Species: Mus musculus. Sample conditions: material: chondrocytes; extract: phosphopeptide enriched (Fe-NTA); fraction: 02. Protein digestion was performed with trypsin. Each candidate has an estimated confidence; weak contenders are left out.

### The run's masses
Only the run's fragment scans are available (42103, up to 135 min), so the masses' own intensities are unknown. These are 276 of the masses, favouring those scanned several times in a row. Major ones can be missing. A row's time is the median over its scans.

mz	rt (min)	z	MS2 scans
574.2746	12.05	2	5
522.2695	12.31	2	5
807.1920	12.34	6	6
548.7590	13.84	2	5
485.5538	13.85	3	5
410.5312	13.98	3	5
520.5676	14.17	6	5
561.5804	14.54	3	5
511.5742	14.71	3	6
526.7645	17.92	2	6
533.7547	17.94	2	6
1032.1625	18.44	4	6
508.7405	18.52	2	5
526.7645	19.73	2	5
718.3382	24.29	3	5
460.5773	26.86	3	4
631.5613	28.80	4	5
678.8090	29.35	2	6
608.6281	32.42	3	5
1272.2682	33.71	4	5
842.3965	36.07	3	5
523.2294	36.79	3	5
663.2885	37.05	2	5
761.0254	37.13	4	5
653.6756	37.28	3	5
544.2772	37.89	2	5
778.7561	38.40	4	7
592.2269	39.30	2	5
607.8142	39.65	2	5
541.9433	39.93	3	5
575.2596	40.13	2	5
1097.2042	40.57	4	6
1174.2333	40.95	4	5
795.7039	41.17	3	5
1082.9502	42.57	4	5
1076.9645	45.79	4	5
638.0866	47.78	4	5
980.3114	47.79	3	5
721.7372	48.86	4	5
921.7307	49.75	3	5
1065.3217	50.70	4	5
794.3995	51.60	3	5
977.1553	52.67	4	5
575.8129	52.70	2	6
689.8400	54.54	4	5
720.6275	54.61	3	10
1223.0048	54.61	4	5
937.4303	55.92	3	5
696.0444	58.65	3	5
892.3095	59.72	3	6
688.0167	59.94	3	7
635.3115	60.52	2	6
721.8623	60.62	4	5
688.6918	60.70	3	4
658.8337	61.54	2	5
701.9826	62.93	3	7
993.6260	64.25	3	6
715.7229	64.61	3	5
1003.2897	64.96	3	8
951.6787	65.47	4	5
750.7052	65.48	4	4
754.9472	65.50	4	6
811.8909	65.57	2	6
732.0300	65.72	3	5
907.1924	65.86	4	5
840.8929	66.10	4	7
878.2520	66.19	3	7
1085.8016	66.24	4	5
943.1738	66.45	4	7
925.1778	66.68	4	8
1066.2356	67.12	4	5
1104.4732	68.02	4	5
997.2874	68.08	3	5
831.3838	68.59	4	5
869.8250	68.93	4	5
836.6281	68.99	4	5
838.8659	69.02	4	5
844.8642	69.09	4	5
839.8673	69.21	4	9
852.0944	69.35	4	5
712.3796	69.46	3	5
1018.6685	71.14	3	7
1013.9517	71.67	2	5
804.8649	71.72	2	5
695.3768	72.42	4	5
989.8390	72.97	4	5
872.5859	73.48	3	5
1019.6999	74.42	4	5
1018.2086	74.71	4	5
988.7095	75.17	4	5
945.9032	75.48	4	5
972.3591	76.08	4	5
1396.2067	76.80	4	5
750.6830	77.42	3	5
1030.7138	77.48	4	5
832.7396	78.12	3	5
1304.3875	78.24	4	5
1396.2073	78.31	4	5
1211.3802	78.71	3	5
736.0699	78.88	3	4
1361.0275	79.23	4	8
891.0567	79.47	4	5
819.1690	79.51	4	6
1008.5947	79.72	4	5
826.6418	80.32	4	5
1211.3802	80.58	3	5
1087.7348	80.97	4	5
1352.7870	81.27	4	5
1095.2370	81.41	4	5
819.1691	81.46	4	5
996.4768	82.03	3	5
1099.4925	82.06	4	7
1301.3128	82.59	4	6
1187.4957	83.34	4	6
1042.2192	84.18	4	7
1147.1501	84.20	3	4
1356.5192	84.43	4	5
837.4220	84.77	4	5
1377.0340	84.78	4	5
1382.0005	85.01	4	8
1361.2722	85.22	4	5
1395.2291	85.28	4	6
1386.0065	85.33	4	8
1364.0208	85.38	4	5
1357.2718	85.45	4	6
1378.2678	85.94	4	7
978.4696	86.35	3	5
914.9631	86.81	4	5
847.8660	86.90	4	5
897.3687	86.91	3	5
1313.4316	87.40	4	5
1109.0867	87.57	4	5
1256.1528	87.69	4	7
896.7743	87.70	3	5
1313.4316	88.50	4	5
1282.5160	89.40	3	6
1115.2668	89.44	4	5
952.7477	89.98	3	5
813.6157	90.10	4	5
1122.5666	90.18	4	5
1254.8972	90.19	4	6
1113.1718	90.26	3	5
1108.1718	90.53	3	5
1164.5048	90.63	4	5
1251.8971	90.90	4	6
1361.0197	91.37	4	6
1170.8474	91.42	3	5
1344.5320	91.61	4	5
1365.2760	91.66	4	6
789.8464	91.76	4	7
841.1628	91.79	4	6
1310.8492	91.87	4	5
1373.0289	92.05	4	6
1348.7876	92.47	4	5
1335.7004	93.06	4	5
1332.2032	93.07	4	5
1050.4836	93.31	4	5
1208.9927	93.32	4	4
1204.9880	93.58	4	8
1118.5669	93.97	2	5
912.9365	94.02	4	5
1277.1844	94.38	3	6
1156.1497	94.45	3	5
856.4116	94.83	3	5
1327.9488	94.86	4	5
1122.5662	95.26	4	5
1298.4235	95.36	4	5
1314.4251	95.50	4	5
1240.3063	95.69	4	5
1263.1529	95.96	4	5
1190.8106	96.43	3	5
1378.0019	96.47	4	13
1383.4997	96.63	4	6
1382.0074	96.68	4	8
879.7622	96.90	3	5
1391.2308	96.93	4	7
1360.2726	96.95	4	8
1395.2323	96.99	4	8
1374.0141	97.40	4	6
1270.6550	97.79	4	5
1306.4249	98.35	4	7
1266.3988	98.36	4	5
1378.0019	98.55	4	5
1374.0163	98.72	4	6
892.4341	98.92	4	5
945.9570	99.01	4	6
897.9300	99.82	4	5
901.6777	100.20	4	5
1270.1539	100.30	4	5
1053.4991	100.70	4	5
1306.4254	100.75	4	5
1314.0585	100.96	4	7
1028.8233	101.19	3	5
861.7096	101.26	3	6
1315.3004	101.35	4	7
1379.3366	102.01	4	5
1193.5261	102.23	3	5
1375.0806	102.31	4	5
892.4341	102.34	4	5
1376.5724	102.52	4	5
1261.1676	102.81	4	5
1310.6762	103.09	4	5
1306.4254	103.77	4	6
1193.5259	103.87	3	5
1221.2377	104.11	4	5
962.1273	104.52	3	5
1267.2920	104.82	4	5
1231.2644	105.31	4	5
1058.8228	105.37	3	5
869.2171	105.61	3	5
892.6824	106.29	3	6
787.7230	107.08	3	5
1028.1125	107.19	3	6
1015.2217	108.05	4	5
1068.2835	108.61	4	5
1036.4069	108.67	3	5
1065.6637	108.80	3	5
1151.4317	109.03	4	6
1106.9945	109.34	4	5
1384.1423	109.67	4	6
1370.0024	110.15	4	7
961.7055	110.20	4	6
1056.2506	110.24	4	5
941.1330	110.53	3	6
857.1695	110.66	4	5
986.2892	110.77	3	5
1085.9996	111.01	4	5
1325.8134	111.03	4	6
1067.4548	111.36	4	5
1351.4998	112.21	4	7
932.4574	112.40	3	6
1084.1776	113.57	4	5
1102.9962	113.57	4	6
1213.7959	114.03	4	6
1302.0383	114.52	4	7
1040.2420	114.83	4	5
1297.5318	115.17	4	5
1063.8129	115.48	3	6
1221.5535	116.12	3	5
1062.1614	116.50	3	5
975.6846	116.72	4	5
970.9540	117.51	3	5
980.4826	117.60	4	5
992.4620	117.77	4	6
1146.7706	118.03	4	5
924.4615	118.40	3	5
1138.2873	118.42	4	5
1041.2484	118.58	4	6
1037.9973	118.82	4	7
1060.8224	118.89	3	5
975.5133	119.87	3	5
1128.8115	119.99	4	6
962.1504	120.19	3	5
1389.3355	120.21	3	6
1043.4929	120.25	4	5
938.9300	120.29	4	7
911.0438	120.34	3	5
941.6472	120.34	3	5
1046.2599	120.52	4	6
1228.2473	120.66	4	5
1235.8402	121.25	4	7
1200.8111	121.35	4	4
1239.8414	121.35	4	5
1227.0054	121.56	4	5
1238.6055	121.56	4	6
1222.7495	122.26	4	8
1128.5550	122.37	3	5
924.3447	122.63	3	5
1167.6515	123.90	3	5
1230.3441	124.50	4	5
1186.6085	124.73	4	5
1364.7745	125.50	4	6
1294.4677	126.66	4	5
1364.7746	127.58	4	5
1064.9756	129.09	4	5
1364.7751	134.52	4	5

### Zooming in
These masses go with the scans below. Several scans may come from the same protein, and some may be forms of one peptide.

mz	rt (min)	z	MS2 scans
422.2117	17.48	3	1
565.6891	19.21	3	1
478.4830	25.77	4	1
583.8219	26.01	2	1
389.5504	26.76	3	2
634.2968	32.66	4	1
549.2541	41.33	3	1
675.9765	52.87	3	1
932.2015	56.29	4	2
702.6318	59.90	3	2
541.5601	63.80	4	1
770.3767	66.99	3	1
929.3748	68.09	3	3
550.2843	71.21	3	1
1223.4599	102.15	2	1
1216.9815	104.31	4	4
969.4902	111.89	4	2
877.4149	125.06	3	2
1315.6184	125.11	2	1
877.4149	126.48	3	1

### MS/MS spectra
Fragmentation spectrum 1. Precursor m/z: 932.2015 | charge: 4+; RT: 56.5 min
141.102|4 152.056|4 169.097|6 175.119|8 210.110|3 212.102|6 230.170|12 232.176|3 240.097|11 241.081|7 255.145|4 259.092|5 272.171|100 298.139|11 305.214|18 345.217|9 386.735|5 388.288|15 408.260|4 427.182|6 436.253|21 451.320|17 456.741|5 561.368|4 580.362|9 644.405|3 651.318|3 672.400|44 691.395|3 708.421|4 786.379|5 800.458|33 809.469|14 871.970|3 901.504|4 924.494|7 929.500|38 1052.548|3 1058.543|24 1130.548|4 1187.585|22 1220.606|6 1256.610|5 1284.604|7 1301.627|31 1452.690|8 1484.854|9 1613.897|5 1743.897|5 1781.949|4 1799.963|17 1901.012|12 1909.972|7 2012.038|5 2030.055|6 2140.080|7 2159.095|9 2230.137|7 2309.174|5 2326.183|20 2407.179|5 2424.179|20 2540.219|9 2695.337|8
Labelled peaks: 451.320: y(1) +K[TMTpro], 580.362: y(2) +E, 708.421: y(3) +Q, 809.469: y(4) +T, 924.494: y(5) +D, 1052.548: y(6) +Q, 1484.854: y(7) +K[TMTpro], 1613.897: y(8) +E, 871.970: y(9)^2 +E, 1799.963: y(10) +G, 1901.012: y(11) +T, 2030.055: y(12) +E, 2159.095: y(13) +E, 2230.137: y(14) +A, 691.395: y(3)-17, 1781.949: y(10)-18, 2012.038: y(12)-18, 2309.174: y(15)-18, 240.097: b(2)-98, 672.400: b(3)-98, 800.458: b(4)-98, 929.500: b(5)-98, 1058.543: b(6)-98, 1187.585: b(7)-98, 1301.627: b(8)-98, 651.318: b(8)-98^2, 141.102: int(PA-28), 169.097: int(PA), 212.102: int(NP), 241.081: int(EE-18), 259.092: int(EE), 298.139: int(PAE), 427.182: int(PAEE), 561.368: int(QK[TMTpro]), 305.214: tag ion
Ranking: {"[Acetyl]-S[Phospho]QK[TMTpro]QEEENPAEETGEEK[TMTpro]QDTQEK[TMTpro]": "99%"}

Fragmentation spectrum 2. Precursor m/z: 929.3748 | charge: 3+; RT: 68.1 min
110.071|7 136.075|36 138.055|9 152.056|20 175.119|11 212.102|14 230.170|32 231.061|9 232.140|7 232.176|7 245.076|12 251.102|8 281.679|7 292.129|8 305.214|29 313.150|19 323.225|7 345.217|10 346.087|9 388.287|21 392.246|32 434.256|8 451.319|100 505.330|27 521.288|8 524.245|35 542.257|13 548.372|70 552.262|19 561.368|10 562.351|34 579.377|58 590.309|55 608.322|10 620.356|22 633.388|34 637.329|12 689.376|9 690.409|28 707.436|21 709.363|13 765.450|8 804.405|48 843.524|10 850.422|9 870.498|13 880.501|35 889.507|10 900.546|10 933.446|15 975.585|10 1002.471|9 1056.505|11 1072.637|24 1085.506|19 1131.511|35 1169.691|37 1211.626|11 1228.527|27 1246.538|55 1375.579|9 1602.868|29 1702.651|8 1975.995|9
Labelled peaks: 451.319: y(1) +K[TMTpro], 579.377: y(2) +Q, 707.436: y(3) +Q, 870.498: y(4) +Y, 392.246: b(1) +[TMTpro]-S, 505.330: b(2) +L, 620.356: b(3) +D, 561.368: y(2)-18, 562.351: y(2)-17, 281.679: y(2)-17^2, 690.409: y(3)-17, 689.376: b(4)-98, 804.405: b(5)-98, 933.446: b(6)-98, 346.087: int(DDD), 136.075: immonium Y, 305.214: tag ion
Ranking: {"[TMTpro]-SLDS[Phospho]DES[Phospho]EDEDDDYQQK[TMTpro]": "98%"}

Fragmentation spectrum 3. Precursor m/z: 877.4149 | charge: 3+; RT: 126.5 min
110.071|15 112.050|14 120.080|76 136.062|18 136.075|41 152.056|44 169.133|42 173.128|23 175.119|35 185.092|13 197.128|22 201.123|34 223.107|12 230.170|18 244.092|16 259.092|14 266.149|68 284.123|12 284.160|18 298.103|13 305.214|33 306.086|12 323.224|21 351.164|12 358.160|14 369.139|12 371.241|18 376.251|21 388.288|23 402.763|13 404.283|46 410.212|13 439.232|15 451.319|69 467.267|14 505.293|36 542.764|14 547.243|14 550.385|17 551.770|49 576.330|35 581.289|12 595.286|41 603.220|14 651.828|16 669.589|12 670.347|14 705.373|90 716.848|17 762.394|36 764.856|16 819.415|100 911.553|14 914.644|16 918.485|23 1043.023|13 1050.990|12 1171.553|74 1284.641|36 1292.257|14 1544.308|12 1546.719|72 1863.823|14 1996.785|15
Labelled peaks: 376.251: b(1) +[TMTpro]-A, 505.293: b(2) +E, 576.330: b(3) +A, 705.373: b(4) +E, 762.394: b(5) +G, 819.415: b(6) +G, 918.485: b(7) +V, 1546.719: b(13)-98, 244.092: int(EGG), 266.149: int(SPV-18), 284.160: int(SPV), 358.160: int(LED), 305.214: tag ion
Ranking: {"[TMTpro]-AEAEGGVS[Phospho]DSLEDIEESPVSII": "85%"}

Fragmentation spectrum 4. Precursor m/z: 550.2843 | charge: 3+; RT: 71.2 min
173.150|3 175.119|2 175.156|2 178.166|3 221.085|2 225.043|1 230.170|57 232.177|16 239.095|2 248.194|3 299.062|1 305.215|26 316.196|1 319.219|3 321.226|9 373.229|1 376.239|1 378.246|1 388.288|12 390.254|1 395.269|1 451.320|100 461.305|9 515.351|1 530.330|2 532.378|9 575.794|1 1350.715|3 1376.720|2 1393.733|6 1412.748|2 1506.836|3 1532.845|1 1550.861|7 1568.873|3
Labelled peaks: 175.119: y(1) +R, 530.330: y(4) +ELI, 316.196: b(3)-98^2, 575.794: b(7)-98^2, 305.215: tag ion
Ranking: {"[TMTpro]-RTS[Phospho]FQDELIR": "70%", "[TMTpro]-RT[Phospho]SFQDELIR": "20%"}
These differ only in where the modification sits.

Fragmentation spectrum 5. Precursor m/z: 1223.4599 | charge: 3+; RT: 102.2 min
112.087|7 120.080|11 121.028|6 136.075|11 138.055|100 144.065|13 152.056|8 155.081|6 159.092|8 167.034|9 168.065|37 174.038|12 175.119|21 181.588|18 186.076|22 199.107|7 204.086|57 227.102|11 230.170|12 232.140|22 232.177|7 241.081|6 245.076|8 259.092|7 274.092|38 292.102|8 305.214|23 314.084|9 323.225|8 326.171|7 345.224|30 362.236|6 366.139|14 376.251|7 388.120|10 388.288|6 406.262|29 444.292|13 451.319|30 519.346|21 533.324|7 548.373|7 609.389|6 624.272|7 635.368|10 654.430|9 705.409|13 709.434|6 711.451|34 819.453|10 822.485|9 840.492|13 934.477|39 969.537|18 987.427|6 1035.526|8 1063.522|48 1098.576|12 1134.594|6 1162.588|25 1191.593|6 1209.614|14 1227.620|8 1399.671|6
Labelled peaks: no assignments
Ranking: none found

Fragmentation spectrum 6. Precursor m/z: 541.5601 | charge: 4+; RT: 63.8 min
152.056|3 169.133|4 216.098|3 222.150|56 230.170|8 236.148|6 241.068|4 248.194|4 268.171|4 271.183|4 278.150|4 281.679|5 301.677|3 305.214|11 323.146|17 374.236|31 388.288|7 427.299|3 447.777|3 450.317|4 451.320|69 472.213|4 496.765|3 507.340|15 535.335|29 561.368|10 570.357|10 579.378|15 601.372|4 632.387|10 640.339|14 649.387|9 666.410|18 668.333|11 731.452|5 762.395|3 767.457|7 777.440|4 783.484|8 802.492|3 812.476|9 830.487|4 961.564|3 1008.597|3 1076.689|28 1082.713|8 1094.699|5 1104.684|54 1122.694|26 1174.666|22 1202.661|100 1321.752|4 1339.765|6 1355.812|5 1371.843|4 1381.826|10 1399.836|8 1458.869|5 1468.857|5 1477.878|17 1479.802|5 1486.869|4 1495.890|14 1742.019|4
Labelled peaks: 451.320: y(1) +K[TMTpro], 579.378: y(2) +Q, 666.410: y(3) +S, 767.457: y(4) +T, 961.564: y(6) +PP, 1495.890: y(11), 472.213: b(1) +[TMTpro]-S[Phospho], 668.333: b(3) +PV, 496.765: b(6)^2 +PAR, 1202.661: b(8) +PL, 561.368: y(2)-18, 281.679: y(2)-17^2, 649.387: y(3)-17, 1477.878: y(11)-18, 570.357: b(3)-98, 447.777: b(6)-98^2, 1104.684: b(8)-98, 601.372: b(9)-98^2, 1399.836: b(11)-98, 1479.802: b(11)-18, 1486.869: b(12)-98, 640.339: a(3), 1174.666: a(8), 216.098: int(SQ), 535.335: int(PARPL), 632.387: int(PARPLP), 305.214: tag ion
Ranking: {"[TMTpro]-S[Phospho]PVPARPLPPTSQK[TMTpro]": "99%"}

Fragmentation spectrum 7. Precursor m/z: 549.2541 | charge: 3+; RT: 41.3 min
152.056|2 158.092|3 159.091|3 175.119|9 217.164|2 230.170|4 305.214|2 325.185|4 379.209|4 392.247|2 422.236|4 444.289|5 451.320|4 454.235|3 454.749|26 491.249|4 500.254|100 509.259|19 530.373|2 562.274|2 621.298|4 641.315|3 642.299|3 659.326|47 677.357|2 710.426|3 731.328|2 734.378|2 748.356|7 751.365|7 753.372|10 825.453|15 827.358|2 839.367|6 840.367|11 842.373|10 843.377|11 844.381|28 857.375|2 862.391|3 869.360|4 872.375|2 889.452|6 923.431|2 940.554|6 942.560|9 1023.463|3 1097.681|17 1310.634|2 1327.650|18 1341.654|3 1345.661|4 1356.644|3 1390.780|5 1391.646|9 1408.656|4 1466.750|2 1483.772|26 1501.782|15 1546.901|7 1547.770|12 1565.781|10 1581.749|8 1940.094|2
Labelled peaks: 175.119: y(1) +R, 562.274: y(4) +SWN, 659.326: y(5) +P, 158.092: y(1)-17, 641.315: y(5)-18, 642.299: y(5)-17, 843.377: y(7)-98, 889.452: b(5)-98, 923.431: b(5)-64, 530.373: a(2), 159.091: immonium W, 305.214: tag ion
Ranking: {"[TMTpro]-RPM[Oxidation]S[Phospho]DPSWNR": "90%"}

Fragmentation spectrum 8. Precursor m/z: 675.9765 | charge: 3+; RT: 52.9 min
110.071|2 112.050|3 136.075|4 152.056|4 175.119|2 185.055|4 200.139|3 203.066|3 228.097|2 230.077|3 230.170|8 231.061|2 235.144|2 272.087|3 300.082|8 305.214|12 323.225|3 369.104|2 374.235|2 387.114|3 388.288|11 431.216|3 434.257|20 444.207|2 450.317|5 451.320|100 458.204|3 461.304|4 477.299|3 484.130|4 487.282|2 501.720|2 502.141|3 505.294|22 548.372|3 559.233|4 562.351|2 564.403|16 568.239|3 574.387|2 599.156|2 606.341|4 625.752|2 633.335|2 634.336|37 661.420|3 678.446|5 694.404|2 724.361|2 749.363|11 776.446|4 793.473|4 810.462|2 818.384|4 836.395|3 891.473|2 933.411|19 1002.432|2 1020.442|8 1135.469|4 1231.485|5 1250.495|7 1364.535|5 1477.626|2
Labelled peaks: 451.320: y(1) +K[TMTpro], 564.403: y(2) +I, 678.446: y(3) +N, 793.473: y(4) +D, 434.257: b(1) +[TMTpro]-E, 505.294: b(2) +A, 634.336: b(3) +E, 749.363: b(4) +D, 836.395: b(5) +S, 661.420: y(3)-17, 776.446: y(4)-17, 891.473: y(5)-17, 487.282: b(2)-18, 818.384: b(5)-18, 933.411: b(6)-18, 1020.442: b(7)-98, 1135.469: b(8)-98, 1250.495: b(9)-98, 1364.535: b(10)-98, 1477.626: b(11)-98, 477.299: a(2), 606.341: a(3), 185.055: int(DS-18), 203.066: int(DS), 230.077: int(DN), 231.061: int(DD), 305.214: tag ion
Ranking: {"[TMTpro]-EAEDSDS[Phospho]DDNIK[TMTpro]": "70%", "[TMTpro]-EAEDS[Phospho]DSDDNIK[TMTpro]": "25%"}
These differ only in where the modification sits.

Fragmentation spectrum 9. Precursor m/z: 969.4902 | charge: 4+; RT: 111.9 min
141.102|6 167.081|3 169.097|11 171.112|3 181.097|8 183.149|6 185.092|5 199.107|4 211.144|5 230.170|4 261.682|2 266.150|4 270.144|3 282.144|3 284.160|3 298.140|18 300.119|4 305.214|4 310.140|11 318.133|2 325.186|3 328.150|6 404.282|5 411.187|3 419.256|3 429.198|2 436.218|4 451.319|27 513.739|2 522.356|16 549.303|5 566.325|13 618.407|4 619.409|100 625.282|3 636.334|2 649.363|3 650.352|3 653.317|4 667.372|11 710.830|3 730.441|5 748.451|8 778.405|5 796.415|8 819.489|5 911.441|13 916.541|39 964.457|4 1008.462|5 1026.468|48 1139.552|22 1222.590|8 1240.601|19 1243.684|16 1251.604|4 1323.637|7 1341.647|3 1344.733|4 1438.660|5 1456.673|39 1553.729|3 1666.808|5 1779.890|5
Labelled peaks: 451.319: y(1) +K[TMTpro], 522.356: y(2) +A, 261.682: y(2)^2, 619.409: y(3) +P, 748.451: y(4) +E, 819.489: y(5) +A, 916.541: y(6) +P, 1243.684: y(9) +PTE, 1344.733: y(10) +T, 419.256: b(2) +[TMTpro]-GG, 566.325: b(3) +F, 667.372: b(4) +T, 796.415: b(5) +E, 911.441: b(6) +D, 1026.468: b(7) +D, 1139.552: b(8) +L, 1240.601: b(9) +T, 1341.647: b(10) +T, 1456.673: b(11) +D, 1553.729: b(12) +P, 1666.808: b(13) +L, 1779.890: b(14) +L, 730.441: y(4)-18, 649.363: b(4)-18, 778.405: b(5)-18, 1008.462: b(7)-18, 1222.590: b(9)-18, 1323.637: b(10)-18, 1438.660: b(11)-18, 141.102: int(PA-28), 167.081: int(PS-18), 169.097: int(PA), 171.112: int(TP-28), 181.097: int(TP-18), 183.149: int(PL-28), 185.092: int(PS), 199.107: int(TP), 211.144: int(PL), 266.150: int(PSV-18), 284.160: int(PSV), 298.140: int(EPA), 310.140: int(PTE-18), 328.150: int(PTE), 429.198: int(TPTE), 625.282: int(PTEPAE), 305.214: tag ion
Ranking: {"[TMTpro]-GGFTEDDLTTDPLLSTS[Phospho]PSVITPTEPAEPAK[TMTpro]": "60%", "[TMTpro]-GGFTEDDLTTDPLLSTSPS[Phospho]VITPTEPAEPAK[TMTpro]": "15%", "[TMTpro]-GGFTEDDLTTDPLLS[Phospho]TSPSVITPTEPAEPAK[TMTpro]": "10%", "[TMTpro]-GGFTEDDLTTDPLLST[Phospho]SPSVITPTEPAEPAK[TMTpro]": "10%"}
These differ only in where the modification sits.

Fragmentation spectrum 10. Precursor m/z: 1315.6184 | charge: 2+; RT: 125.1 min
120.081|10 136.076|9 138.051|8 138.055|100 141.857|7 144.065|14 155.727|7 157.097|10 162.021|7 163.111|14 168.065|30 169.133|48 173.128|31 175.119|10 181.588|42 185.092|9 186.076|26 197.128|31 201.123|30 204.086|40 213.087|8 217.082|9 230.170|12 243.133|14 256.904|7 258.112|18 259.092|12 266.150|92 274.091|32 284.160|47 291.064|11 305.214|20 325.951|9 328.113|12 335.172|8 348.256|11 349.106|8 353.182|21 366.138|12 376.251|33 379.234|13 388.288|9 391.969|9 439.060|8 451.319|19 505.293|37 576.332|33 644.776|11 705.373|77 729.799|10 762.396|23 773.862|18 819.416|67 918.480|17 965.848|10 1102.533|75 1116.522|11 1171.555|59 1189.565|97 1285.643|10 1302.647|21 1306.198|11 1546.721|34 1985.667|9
The same neutral mass as scan 3, at another charge. Shared peaks include scan 3's b(1), b(2), b(3), b(4), b(5), b(6) and b(7).
Labelled peaks: 376.251: b(1) +[TMTpro]-A, 505.293: b(2) +E, 576.332: b(3) +A, 705.373: b(4) +E, 762.396: b(5) +G, 819.416: b(6) +G, 918.480: b(7) +V, 1102.533: b(9)-98, 1189.565: b(10)-98, 1302.647: b(11)-98, 1546.721: b(13)-98, 348.256: a(1), 266.150: int(SPV-18), 284.160: int(SPV), 305.214: tag ion
Ranking: {"[TMTpro]-AEAEGGVS[Phospho]DSLEDIEESPVSII": "85%", "[TMTpro]-AEAEGGVSDS[Phospho]LEDIEESPVSII": "15%"}
These differ only in where the modification sits.

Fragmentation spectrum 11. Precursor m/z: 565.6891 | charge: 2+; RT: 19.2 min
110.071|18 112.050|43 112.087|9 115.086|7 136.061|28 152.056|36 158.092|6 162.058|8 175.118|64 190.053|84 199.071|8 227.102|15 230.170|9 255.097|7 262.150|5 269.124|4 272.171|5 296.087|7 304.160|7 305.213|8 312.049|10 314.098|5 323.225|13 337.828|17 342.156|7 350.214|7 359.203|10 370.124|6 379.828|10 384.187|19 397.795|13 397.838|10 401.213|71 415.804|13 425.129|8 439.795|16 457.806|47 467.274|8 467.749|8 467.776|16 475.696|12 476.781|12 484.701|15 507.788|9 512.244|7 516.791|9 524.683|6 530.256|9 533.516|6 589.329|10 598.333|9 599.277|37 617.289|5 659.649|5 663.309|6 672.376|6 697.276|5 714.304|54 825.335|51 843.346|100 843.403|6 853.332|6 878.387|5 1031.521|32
Labelled peaks: 175.118: y(1) +R, 304.160: y(2) +E, 401.213: y(3) +P, 530.256: y(4) +E, 190.053: b(1) +[Acetyl]-M[Oxidation], 158.092: y(1)-17, 384.187: y(3)-17, 512.244: y(4)-18, 599.277: y(5)-98, 714.304: y(6)-98, 843.346: y(7)-98, 255.097: b(2)-64, 370.124: b(3)-64, 162.058: a(1), 227.102: int(EP), 112.087: immonium R-17
Ranking: {"[Acetyl]-M[Oxidation]EDS[Phospho]EPER": "99%"}

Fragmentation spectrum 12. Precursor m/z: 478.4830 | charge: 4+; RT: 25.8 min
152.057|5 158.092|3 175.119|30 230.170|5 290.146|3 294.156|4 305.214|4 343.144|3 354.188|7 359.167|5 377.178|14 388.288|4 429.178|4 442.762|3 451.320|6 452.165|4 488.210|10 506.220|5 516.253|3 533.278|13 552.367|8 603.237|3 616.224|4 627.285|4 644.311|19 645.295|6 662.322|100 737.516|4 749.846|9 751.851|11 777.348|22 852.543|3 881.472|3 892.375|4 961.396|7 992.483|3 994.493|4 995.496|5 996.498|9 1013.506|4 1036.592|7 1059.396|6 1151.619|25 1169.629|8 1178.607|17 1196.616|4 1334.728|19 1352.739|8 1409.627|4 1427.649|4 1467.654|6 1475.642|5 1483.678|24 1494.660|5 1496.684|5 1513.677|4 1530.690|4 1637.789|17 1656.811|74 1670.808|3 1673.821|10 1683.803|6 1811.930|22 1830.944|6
Labelled peaks: 175.119: y(1) +R, 290.146: y(2) +D, 377.178: y(3) +S, 533.278: y(4) +R, 662.322: y(5) +E, 777.348: y(6) +D, 892.375: y(7) +D, 737.516: b(1) +[TMTpro]-K[TMTpro], 852.543: b(2) +D, 158.092: y(1)-17, 359.167: y(3)-18, 516.253: y(4)-17, 644.311: y(5)-18, 645.295: y(5)-17, 961.396: y(8)-98, 1036.592: b(4)-98, 1151.619: b(5)-98, 488.210: int(DERS), 305.214: tag ion
Ranking: {"[TMTpro]-K[TMTpro]DS[Phospho]DDERSDR": "99%"}

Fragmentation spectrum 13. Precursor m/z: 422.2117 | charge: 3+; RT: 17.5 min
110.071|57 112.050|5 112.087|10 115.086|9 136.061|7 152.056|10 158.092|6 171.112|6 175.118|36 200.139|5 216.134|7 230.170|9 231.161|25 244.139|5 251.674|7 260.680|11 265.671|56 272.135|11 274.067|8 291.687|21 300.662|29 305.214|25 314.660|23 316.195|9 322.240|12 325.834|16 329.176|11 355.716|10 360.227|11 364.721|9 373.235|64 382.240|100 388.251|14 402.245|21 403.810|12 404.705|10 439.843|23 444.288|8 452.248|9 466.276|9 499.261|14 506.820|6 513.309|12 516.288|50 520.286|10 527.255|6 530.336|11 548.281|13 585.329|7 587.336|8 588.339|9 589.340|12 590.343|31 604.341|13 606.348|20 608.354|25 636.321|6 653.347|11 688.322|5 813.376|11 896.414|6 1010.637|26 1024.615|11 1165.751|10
Labelled peaks: 175.118: y(1) +R, 402.245: y(3) +IN, 516.288: y(4) +N, 653.347: y(5) +H, 813.376: y(6) +C[Carbamidomethyl], 452.248: b(1) +[TMTpro]-M[Oxidation], 158.092: y(1)-17, 272.135: y(2)-17, 499.261: y(4)-17, 636.321: y(5)-17, 548.281: b(2)-64, 110.071: immonium H, 112.087: immonium R-17, 305.214: tag ion
Ranking: {"[TMTpro]-M[Oxidation]C[Carbamidomethyl]HNINR": "99%"}

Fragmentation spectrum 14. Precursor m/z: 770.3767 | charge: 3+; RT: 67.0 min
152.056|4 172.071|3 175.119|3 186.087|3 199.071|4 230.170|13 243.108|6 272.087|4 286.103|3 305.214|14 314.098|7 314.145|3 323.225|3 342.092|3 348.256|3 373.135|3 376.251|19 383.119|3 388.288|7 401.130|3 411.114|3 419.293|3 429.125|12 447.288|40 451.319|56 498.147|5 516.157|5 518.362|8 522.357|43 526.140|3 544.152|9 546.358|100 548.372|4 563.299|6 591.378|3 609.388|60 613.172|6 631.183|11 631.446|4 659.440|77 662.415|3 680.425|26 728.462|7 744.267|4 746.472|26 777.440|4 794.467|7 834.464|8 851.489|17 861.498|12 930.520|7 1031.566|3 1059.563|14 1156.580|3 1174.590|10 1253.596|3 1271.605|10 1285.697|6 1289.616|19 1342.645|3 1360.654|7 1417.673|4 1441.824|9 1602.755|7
Labelled peaks: 451.319: y(1) +K[TMTpro], 522.357: y(2) +A, 609.388: y(3) +S, 680.425: y(4) +A, 794.467: y(5) +N, 851.489: y(6) +G, 376.251: b(1) +[TMTpro]-A, 447.288: b(2) +A, 546.358: b(3) +V, 659.440: b(4) +L, 746.472: b(5) +S, 861.498: b(6) +D, 591.378: y(3)-18, 662.415: y(4)-18, 777.440: y(5)-17, 834.464: y(6)-17, 728.462: b(5)-18, 930.520: b(7)-98, 1059.563: b(8)-98, 1174.590: b(9)-98, 1289.616: b(10)-98, 1360.654: b(11)-98, 1417.673: b(12)-98, 1602.755: b(14)-98, 348.256: a(1), 419.293: a(2), 518.362: a(3), 631.446: a(4), 172.071: int(GN), 186.087: int(NA), 243.108: int(AGN), 314.145: int(AGNA), 305.214: tag ion
Ranking: {"[TMTpro]-AAVLSDS[Phospho]EDDAGNASAK[TMTpro]": "99%"}

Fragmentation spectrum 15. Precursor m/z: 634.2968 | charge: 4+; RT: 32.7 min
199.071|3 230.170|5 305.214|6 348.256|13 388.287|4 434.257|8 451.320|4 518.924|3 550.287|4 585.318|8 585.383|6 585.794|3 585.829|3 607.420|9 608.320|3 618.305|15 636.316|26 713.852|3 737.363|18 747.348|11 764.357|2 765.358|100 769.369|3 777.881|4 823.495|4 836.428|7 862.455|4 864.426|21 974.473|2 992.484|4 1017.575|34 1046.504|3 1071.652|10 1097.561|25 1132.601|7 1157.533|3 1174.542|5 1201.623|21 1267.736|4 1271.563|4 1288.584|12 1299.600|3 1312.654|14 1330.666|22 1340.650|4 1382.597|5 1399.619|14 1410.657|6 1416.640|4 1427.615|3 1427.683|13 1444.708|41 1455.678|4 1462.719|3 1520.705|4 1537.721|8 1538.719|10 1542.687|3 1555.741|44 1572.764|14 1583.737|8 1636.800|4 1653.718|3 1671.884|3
Labelled peaks: 451.320: y(1) +K[TMTpro], 607.420: y(2) +R, 823.495: y(4) +TD, 1017.575: y(6) +GH, 1132.601: y(7) +D, 1299.600: y(8) +S[Phospho], 1542.687: y(10) +NE, 434.257: b(1) +[TMTpro]-E, 636.316: b(3) +DS, 765.358: b(4) +E, 864.426: b(5) +V, 992.484: b(6) +Q, 1201.623: y(8)-98, 1330.666: y(9)-98, 1444.708: y(10)-98, 1572.764: y(11)-98, 1653.718: y(11)-17, 836.428: y(12)-98^2, 618.305: b(3)-18, 747.348: b(4)-18, 974.473: b(6)-18, 608.320: a(3), 737.363: a(4), 305.214: tag ion
Ranking: {"[TMTpro]-EDSEVQNES[Phospho]DGHTDRK[TMTpro]": "99%"}

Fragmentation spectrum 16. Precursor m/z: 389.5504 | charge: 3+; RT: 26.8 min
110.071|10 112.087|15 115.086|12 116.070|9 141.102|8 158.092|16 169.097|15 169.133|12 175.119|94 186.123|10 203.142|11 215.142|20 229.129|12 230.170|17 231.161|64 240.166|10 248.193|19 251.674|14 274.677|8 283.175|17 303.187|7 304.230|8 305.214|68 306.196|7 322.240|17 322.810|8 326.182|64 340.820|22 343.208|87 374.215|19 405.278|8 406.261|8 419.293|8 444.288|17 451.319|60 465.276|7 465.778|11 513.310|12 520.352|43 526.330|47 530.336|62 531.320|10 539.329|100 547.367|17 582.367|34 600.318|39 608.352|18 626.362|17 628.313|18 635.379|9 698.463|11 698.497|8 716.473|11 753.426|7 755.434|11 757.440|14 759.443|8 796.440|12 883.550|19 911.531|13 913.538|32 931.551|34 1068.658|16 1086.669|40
Labelled peaks: 175.119: y(1) +R, 343.208: y(3) +PA, 539.329: y(5) +PV, 231.161: b(1)^2 +[TMTpro]-R, 628.313: b(2) +S[Phospho], 158.092: y(1)-17, 229.129: y(2)-17, 326.182: y(3)-17, 608.352: y(6)-98, 530.336: b(2)-98, 600.318: a(2), 112.087: immonium R-17, 305.214: tag ion
Ranking: {"[TMTpro]-RS[Phospho]PVPAR": "95%"}

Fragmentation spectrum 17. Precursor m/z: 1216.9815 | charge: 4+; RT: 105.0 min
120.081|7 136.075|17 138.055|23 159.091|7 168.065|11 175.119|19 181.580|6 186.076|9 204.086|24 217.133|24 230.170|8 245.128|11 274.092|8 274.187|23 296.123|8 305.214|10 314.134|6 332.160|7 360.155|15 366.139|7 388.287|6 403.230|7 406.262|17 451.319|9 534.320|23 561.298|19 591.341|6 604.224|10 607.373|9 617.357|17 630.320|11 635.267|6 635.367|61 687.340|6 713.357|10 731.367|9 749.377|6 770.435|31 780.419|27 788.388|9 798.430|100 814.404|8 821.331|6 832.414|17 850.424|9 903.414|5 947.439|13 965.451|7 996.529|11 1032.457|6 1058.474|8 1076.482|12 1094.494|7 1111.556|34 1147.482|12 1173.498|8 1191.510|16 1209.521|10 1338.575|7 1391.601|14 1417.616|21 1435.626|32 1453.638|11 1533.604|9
Labelled peaks: 175.119: y(1) +R, 274.187: y(2) +V, 403.230: y(3) +E, 561.298: y(5) +GT, 1533.604: y(13), 406.262: b(1) +[TMTpro]-T, 534.320: b(2) +Q, 635.367: b(3) +T, 798.430: b(4) +Y, 996.529: b(6) +PT, 1111.556: b(7) +D, 630.320: y(6)-98, 731.367: y(7)-98, 832.414: y(8)-98, 947.439: y(9)-98, 1076.482: y(10)-98, 1191.510: y(11)-98, 1338.575: y(12)-98, 1435.626: y(13)-98, 617.357: b(3)-18, 780.419: b(4)-18, 607.373: a(3), 770.435: a(4), 217.133: int(PF-28), 245.128: int(PF), 296.123: int(PTD-18), 314.134: int(PTD), 332.160: int(PFS), 360.155: int(PFD), 604.224: int(PFDED), 635.267: int(PFSSTD), 120.081: immonium F, 136.075: immonium Y, 159.091: immonium W, 305.214: tag ion
Ranking: {"[TMTpro]-TQTYPTDWS[Phospho]DDESNNPFSSTDANGDSNPFDEDTTS[Phospho]GTEVR via the M+1 peak": "15%", "[TMTpro]-TQTYPTDWSDDES[Phospho]NNPFSSTDANGDSNPFDEDTTS[Phospho]GTEVR via the M+1 peak": "10%", "[TMTpro]-TQTYPTDWSDDESNNPFS[Phospho]STDANGDSNPFDEDTTS[Phospho]GTEVR via the M+1 peak": "10%", "[TMTpro]-TQTYPTDWSDDESNNPFSS[Phospho]TDANGDSNPFDEDTTS[Phospho]GTEVR via the M+1 peak": "10%"}
These differ only in where the modification sits.

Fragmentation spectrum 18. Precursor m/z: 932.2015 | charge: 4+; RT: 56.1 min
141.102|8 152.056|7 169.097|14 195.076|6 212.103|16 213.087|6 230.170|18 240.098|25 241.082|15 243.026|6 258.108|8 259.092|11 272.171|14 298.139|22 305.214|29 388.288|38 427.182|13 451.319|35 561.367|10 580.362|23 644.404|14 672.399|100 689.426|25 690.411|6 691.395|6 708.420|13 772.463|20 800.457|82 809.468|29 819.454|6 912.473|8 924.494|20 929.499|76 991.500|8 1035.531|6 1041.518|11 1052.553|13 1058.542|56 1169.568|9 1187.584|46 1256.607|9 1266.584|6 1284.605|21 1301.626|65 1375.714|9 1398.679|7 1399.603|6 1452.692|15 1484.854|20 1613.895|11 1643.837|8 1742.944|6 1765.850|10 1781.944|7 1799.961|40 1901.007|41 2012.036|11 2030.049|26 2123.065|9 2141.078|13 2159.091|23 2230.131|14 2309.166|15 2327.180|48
Same precursor as scan 1 and at about the same time. Shared peaks include that scan's y(6), y(7), y(8), y(10), y(11), y(12), y(13) and y(14).
Labelled peaks: 451.319: y(1) +K[TMTpro], 580.362: y(2) +E, 708.420: y(3) +Q, 809.468: y(4) +T, 924.494: y(5) +D, 1052.553: y(6) +Q, 1484.854: y(7) +K[TMTpro], 1613.895: y(8) +E, 1742.944: y(9) +E, 1799.961: y(10) +G, 1901.007: y(11) +T, 2030.049: y(12) +E, 2159.091: y(13) +E, 2230.131: y(14) +A, 2327.180: y(15) +P, 1399.603: b(8), 690.411: y(3)-18, 691.395: y(3)-17, 1035.531: y(6)-17, 1781.944: y(10)-18, 2012.036: y(12)-18, 2141.078: y(13)-18, 2309.166: y(15)-18, 240.098: b(2)-98, 672.399: b(3)-98, 800.457: b(4)-98, 929.499: b(5)-98, 1058.542: b(6)-98, 1187.584: b(7)-98, 1301.626: b(8)-98, 1398.679: b(9)-98, 141.102: int(PA-28), 169.097: int(PA), 212.103: int(NP), 241.082: int(EE-18), 258.108: int(QE), 259.092: int(EE), 298.139: int(PAE), 427.182: int(PAEE), 561.367: int(QK[TMTpro]), 689.426: int(QK[TMTpro]Q), 819.454: int(K[TMTpro]QEE), 305.214: tag ion
Ranking: {"[Acetyl]-S[Phospho]QK[TMTpro]QEEENPAEETGEEK[TMTpro]QDTQEK[TMTpro]": "99%"}

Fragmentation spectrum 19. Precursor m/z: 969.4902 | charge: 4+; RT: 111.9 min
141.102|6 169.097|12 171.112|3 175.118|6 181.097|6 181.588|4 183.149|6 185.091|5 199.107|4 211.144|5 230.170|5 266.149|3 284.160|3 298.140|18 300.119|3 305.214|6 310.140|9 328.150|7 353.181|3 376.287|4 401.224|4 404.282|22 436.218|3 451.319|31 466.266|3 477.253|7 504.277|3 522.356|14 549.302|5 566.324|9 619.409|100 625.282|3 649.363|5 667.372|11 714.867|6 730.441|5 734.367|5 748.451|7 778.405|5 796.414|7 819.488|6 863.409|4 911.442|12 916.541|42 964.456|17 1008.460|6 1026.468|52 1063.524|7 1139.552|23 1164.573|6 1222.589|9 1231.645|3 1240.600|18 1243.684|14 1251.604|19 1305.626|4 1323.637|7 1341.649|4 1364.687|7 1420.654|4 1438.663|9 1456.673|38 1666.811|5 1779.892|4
Labelled peaks: 451.319: y(1) +K[TMTpro], 522.356: y(2) +A, 619.409: y(3) +P, 748.451: y(4) +E, 819.488: y(5) +A, 916.541: y(6) +P, 1243.684: y(9) +PTE, 566.324: b(3) +[TMTpro]-GGF, 667.372: b(4) +T, 796.414: b(5) +E, 911.442: b(6) +D, 1026.468: b(7) +D, 1139.552: b(8) +L, 1240.600: b(9) +T, 1341.649: b(10) +T, 1456.673: b(11) +D, 1666.811: b(13) +PL, 1779.892: b(14) +L, 730.441: y(4)-18, 649.363: b(4)-18, 778.405: b(5)-18, 1008.460: b(7)-18, 1222.589: b(9)-18, 1323.637: b(10)-18, 1438.663: b(11)-18, 141.102: int(PA-28), 169.097: int(PA), 171.112: int(TP-28), 181.097: int(TP-18), 183.149: int(PL-28), 185.091: int(PS), 199.107: int(TP), 211.144: int(PL), 266.149: int(PSV-18), 284.160: int(PSV), 298.140: int(EPA), 310.140: int(PTE-18), 328.150: int(PTE), 625.282: int(PTEPAE), 305.214: tag ion
Ranking: {"[TMTpro]-GGFTEDDLTTDPLLSTS[Phospho]PSVITPTEPAEPAK[TMTpro]": "45%", "[TMTpro]-GGFTEDDLTTDPLLSTSPSVIT[Phospho]PTEPAEPAK[TMTpro]": "20%", "[TMTpro]-GGFTEDDLTTDPLLS[Phospho]TSPSVITPTEPAEPAK[TMTpro]": "10%", "[TMTpro]-GGFTEDDLTTDPLLSTSPS[Phospho]VITPTEPAEPAK[TMTpro]": "10%"}
These differ only in where the modification sits.

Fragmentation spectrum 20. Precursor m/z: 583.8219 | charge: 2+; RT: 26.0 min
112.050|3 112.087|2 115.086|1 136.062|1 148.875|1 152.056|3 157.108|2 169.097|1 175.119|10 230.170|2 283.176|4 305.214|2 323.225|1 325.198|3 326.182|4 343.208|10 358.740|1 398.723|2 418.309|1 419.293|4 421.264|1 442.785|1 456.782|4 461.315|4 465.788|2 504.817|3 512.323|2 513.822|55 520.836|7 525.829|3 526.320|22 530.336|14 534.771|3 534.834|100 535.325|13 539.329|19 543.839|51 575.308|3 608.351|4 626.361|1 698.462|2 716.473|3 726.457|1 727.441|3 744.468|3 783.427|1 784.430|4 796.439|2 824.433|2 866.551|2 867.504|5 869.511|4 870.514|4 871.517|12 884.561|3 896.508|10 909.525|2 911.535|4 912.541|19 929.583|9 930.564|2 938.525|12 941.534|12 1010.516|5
Same neutral mass as scan 16, in a different charge state. The peaks in common include that scan's y(1), y(3) and y(5).
Labelled peaks: 175.119: y(1) +R, 343.208: y(3) +PA, 539.329: y(5) +PV, 461.315: b(1) +[TMTpro]-R, 824.433: b(4) +S[Phospho]PV, 157.108: y(1)-18, 325.198: y(3)-18, 326.182: y(3)-17, 608.351: y(6)-98, 530.336: b(2)-98, 726.457: b(4)-98, 796.439: a(4), 534.834: precursor-98^2, 575.308: precursor-17^2, 112.087: immonium R-17, 305.214: tag ion
Ranking: {"[TMTpro]-RS[Phospho]PVPAR": "95%"}

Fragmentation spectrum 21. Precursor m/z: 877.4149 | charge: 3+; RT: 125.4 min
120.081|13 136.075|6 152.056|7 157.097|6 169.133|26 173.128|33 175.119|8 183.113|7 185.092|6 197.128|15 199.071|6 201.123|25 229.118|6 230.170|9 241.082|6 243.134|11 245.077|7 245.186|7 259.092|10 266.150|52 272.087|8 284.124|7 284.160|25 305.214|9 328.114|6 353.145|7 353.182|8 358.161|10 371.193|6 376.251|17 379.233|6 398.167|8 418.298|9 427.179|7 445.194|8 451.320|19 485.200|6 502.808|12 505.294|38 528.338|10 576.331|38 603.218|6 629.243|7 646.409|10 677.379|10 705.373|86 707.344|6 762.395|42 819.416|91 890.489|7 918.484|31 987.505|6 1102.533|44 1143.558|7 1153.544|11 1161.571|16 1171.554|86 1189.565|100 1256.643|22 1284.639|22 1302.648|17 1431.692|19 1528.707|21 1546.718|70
Same precursor as scan 3. Recurring here: scan 3's b(1), b(2), b(3), b(4), b(5), b(6) and b(7).
Labelled peaks: 245.186: y(2) +II, 528.338: y(5) +PVS, 376.251: b(1) +[TMTpro]-A, 505.294: b(2) +E, 576.331: b(3) +A, 705.373: b(4) +E, 762.395: b(5) +G, 819.416: b(6) +G, 918.484: b(7) +V, 987.505: b(8)-98, 1102.533: b(9)-98, 1189.565: b(10)-98, 1302.648: b(11)-98, 1431.692: b(12)-98, 1546.718: b(13)-98, 677.379: a(4), 890.489: a(7), 157.097: int(GV), 169.133: int(PV-28), 173.128: int(SL-28), 183.113: int(SL-18), 185.092: int(SP), 197.128: int(PV), 201.123: int(SL), 229.118: int(DI), 241.082: int(EE-18), 243.134: int(LE), 245.077: int(ED), 259.092: int(EE), 266.150: int(SPV-18), 284.160: int(SPV), 358.161: int(LED), 371.193: int(SPVS), 445.194: int(DSLE), 305.214: tag ion
Ranking: {"[TMTpro]-AEAEGGVS[Phospho]DSLEDIEESPVSII": "85%", "[TMTpro]-AEAEGGVSDS[Phospho]LEDIEESPVSII": "15%"}
These differ only in where the modification sits.

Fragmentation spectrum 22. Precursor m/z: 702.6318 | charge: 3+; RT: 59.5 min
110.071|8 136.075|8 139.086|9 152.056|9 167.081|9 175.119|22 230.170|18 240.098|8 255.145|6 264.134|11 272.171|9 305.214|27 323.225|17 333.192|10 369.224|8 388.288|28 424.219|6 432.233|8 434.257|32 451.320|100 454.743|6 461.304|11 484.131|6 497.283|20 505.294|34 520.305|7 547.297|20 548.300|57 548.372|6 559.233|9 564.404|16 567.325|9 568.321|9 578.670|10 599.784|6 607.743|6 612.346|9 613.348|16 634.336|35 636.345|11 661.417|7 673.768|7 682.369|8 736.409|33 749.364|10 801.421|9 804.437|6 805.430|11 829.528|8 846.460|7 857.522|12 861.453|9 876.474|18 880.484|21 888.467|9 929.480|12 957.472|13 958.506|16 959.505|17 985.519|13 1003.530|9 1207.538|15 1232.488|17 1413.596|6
Labelled peaks: 451.320: y(1) +K[TMTpro], 564.404: y(2) +I, 434.257: b(1) +[TMTpro]-E, 505.294: b(2) +A, 634.336: b(3) +E, 749.364: b(4) +D, 661.417: y(3)-17, 305.214: tag ion
Ranking: {"[TMTpro]-EAEDS[Phospho]DS[Phospho]DDNIK[TMTpro]": "99%"}

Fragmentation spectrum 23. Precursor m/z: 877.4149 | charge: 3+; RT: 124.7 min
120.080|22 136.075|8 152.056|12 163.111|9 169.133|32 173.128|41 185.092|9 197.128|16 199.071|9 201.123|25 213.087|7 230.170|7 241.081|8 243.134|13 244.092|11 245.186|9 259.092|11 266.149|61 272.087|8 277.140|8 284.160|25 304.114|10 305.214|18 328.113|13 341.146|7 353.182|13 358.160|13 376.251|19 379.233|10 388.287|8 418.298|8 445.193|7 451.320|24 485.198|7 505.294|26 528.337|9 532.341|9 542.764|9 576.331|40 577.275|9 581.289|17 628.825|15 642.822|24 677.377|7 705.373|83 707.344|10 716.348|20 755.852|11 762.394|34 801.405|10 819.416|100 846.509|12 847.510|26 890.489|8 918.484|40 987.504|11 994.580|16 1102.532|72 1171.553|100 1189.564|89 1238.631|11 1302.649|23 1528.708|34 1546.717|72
Same precursor as scan 3, but 2 min earlier. Recurring here: that scan's b(1), b(2), b(3), b(4), b(5), b(6) and b(7).
Labelled peaks: 245.186: y(2) +II, 528.337: y(5) +PVS, 376.251: b(1) +[TMTpro]-A, 505.294: b(2) +E, 576.331: b(3) +A, 705.373: b(4) +E, 762.394: b(5) +G, 819.416: b(6) +G, 918.484: b(7) +V, 801.405: b(6)-18, 987.504: b(8)-98, 1102.532: b(9)-98, 1189.564: b(10)-98, 1302.649: b(11)-98, 1546.717: b(13)-98, 677.377: a(4), 890.489: a(7), 169.133: int(PV-28), 173.128: int(SL-28), 185.092: int(SP), 197.128: int(PV), 201.123: int(SL), 241.081: int(EE-18), 243.134: int(LE), 244.092: int(EGG), 259.092: int(EE), 266.149: int(SPV-18), 284.160: int(SPV), 358.160: int(LED), 445.193: int(DSLE), 305.214: tag ion
Ranking: {"[TMTpro]-AEAEGGVS[Phospho]DSLEDIEESPVSII": "70%", "[TMTpro]-AEAEGGVSDS[Phospho]LEDIEESPVSII": "25%"}
These differ only in where the modification sits.

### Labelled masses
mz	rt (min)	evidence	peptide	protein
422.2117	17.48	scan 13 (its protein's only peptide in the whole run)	[TMTpro]-M[Oxidation]C[Carbamidomethyl]HNINR	Gmps (rests on one peptide)
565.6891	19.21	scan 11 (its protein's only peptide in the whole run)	[Acetyl]-M[Oxidation]EDS[Phospho]EPER	Ddx41 (rests on one peptide)
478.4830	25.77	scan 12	[TMTpro]-K[TMTpro]DS[Phospho]DDERSDR	Gapvd1
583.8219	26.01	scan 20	[TMTpro]-RS[Phospho]PVPAR	Lsm14a (or a close relative)
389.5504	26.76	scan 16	[TMTpro]-RS[Phospho]PVPAR	Lsm14a (or a close relative)
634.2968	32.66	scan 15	[TMTpro]-EDSEVQNES[Phospho]DGHTDRK[TMTpro]	Iws1
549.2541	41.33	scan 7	[TMTpro]-RPM[Oxidation]S[Phospho]DPSWNR	Gapvd1
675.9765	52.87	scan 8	[TMTpro]-EAEDSDS[Phospho]DDNIK[TMTpro] (site uncertain)	Iws1
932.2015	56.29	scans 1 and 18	[Acetyl]-S[Phospho]QK[TMTpro]QEEENPAEETGEEK[TMTpro]QDTQEK[TMTpro]	Ensa
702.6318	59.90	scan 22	[TMTpro]-EAEDS[Phospho]DS[Phospho]DDNIK[TMTpro]	Iws1
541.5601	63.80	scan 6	[TMTpro]-S[Phospho]PVPARPLPPTSQK[TMTpro]	Lsm14a
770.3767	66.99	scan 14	[TMTpro]-AAVLSDS[Phospho]EDDAGNASAK[TMTpro]	Iws1
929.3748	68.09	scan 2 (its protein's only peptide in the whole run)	[TMTpro]-SLDS[Phospho]DES[Phospho]EDEDDDYQQK[TMTpro]	Pdap1 (rests on one peptide)
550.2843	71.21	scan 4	[TMTpro]-RTS[Phospho]FQDELIR (site uncertain)	Map9
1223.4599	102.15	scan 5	not assigned	-
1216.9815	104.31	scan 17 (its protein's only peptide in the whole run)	[TMTpro]-TQTYPTDWS[Phospho]DDESNNPFSSTDANGDSNPFDEDTTS[Phospho]GTEVR via the M+1 peak (only a guess)	Pacsin2, if the peptide is right (rests on one peptide)
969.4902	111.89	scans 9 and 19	[TMTpro]-GGFTEDDLTTDPLLSTS[Phospho]PSVITPTEPAEPAK[TMTpro] (site uncertain)	Map9
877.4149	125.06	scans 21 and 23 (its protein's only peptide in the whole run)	[TMTpro]-AEAEGGVS[Phospho]DSLEDIEESPVSII (site uncertain)	Rnf113a1 (rests on one peptide)
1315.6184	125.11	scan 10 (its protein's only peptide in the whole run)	[TMTpro]-AEAEGGVS[Phospho]DSLEDIEESPVSII (site uncertain)	Rnf113a1 (rests on one peptide)
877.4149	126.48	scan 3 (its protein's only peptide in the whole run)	[TMTpro]-AEAEGGVS[Phospho]DSLEDIEESPVSII	Rnf113a1 (rests on one peptide)

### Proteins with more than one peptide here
- Scans 4, 9 and 19: 2 peptides of Microtubule-associated protein 9 (Map9, Q3TRR0). These scans cover residues 21-30 and 319-349 of its 646 residues.
- Scans 6, 16 and 20: 2 peptides of Protein LSM14 homolog A (Lsm14a, Q8K2F8). These scans cover residues 215-229 of its 462 residues. 1 of the peptides could also come from a close relative.
- Scans 7 and 12: 2 peptides of GTPase-activating protein and VPS9 domain-containing protein 1 (Gapvd1, Q6PAR5). These scans cover residues 911-920 and 962-971 of its 1458 residues.
- Scans 8, 14, 15 and 22: 3 peptides of Protein IWS1 homolog (Iws1, Q8C1D8). These scans cover residues 287-302, 339-355 and 454-465 of its 766 residues.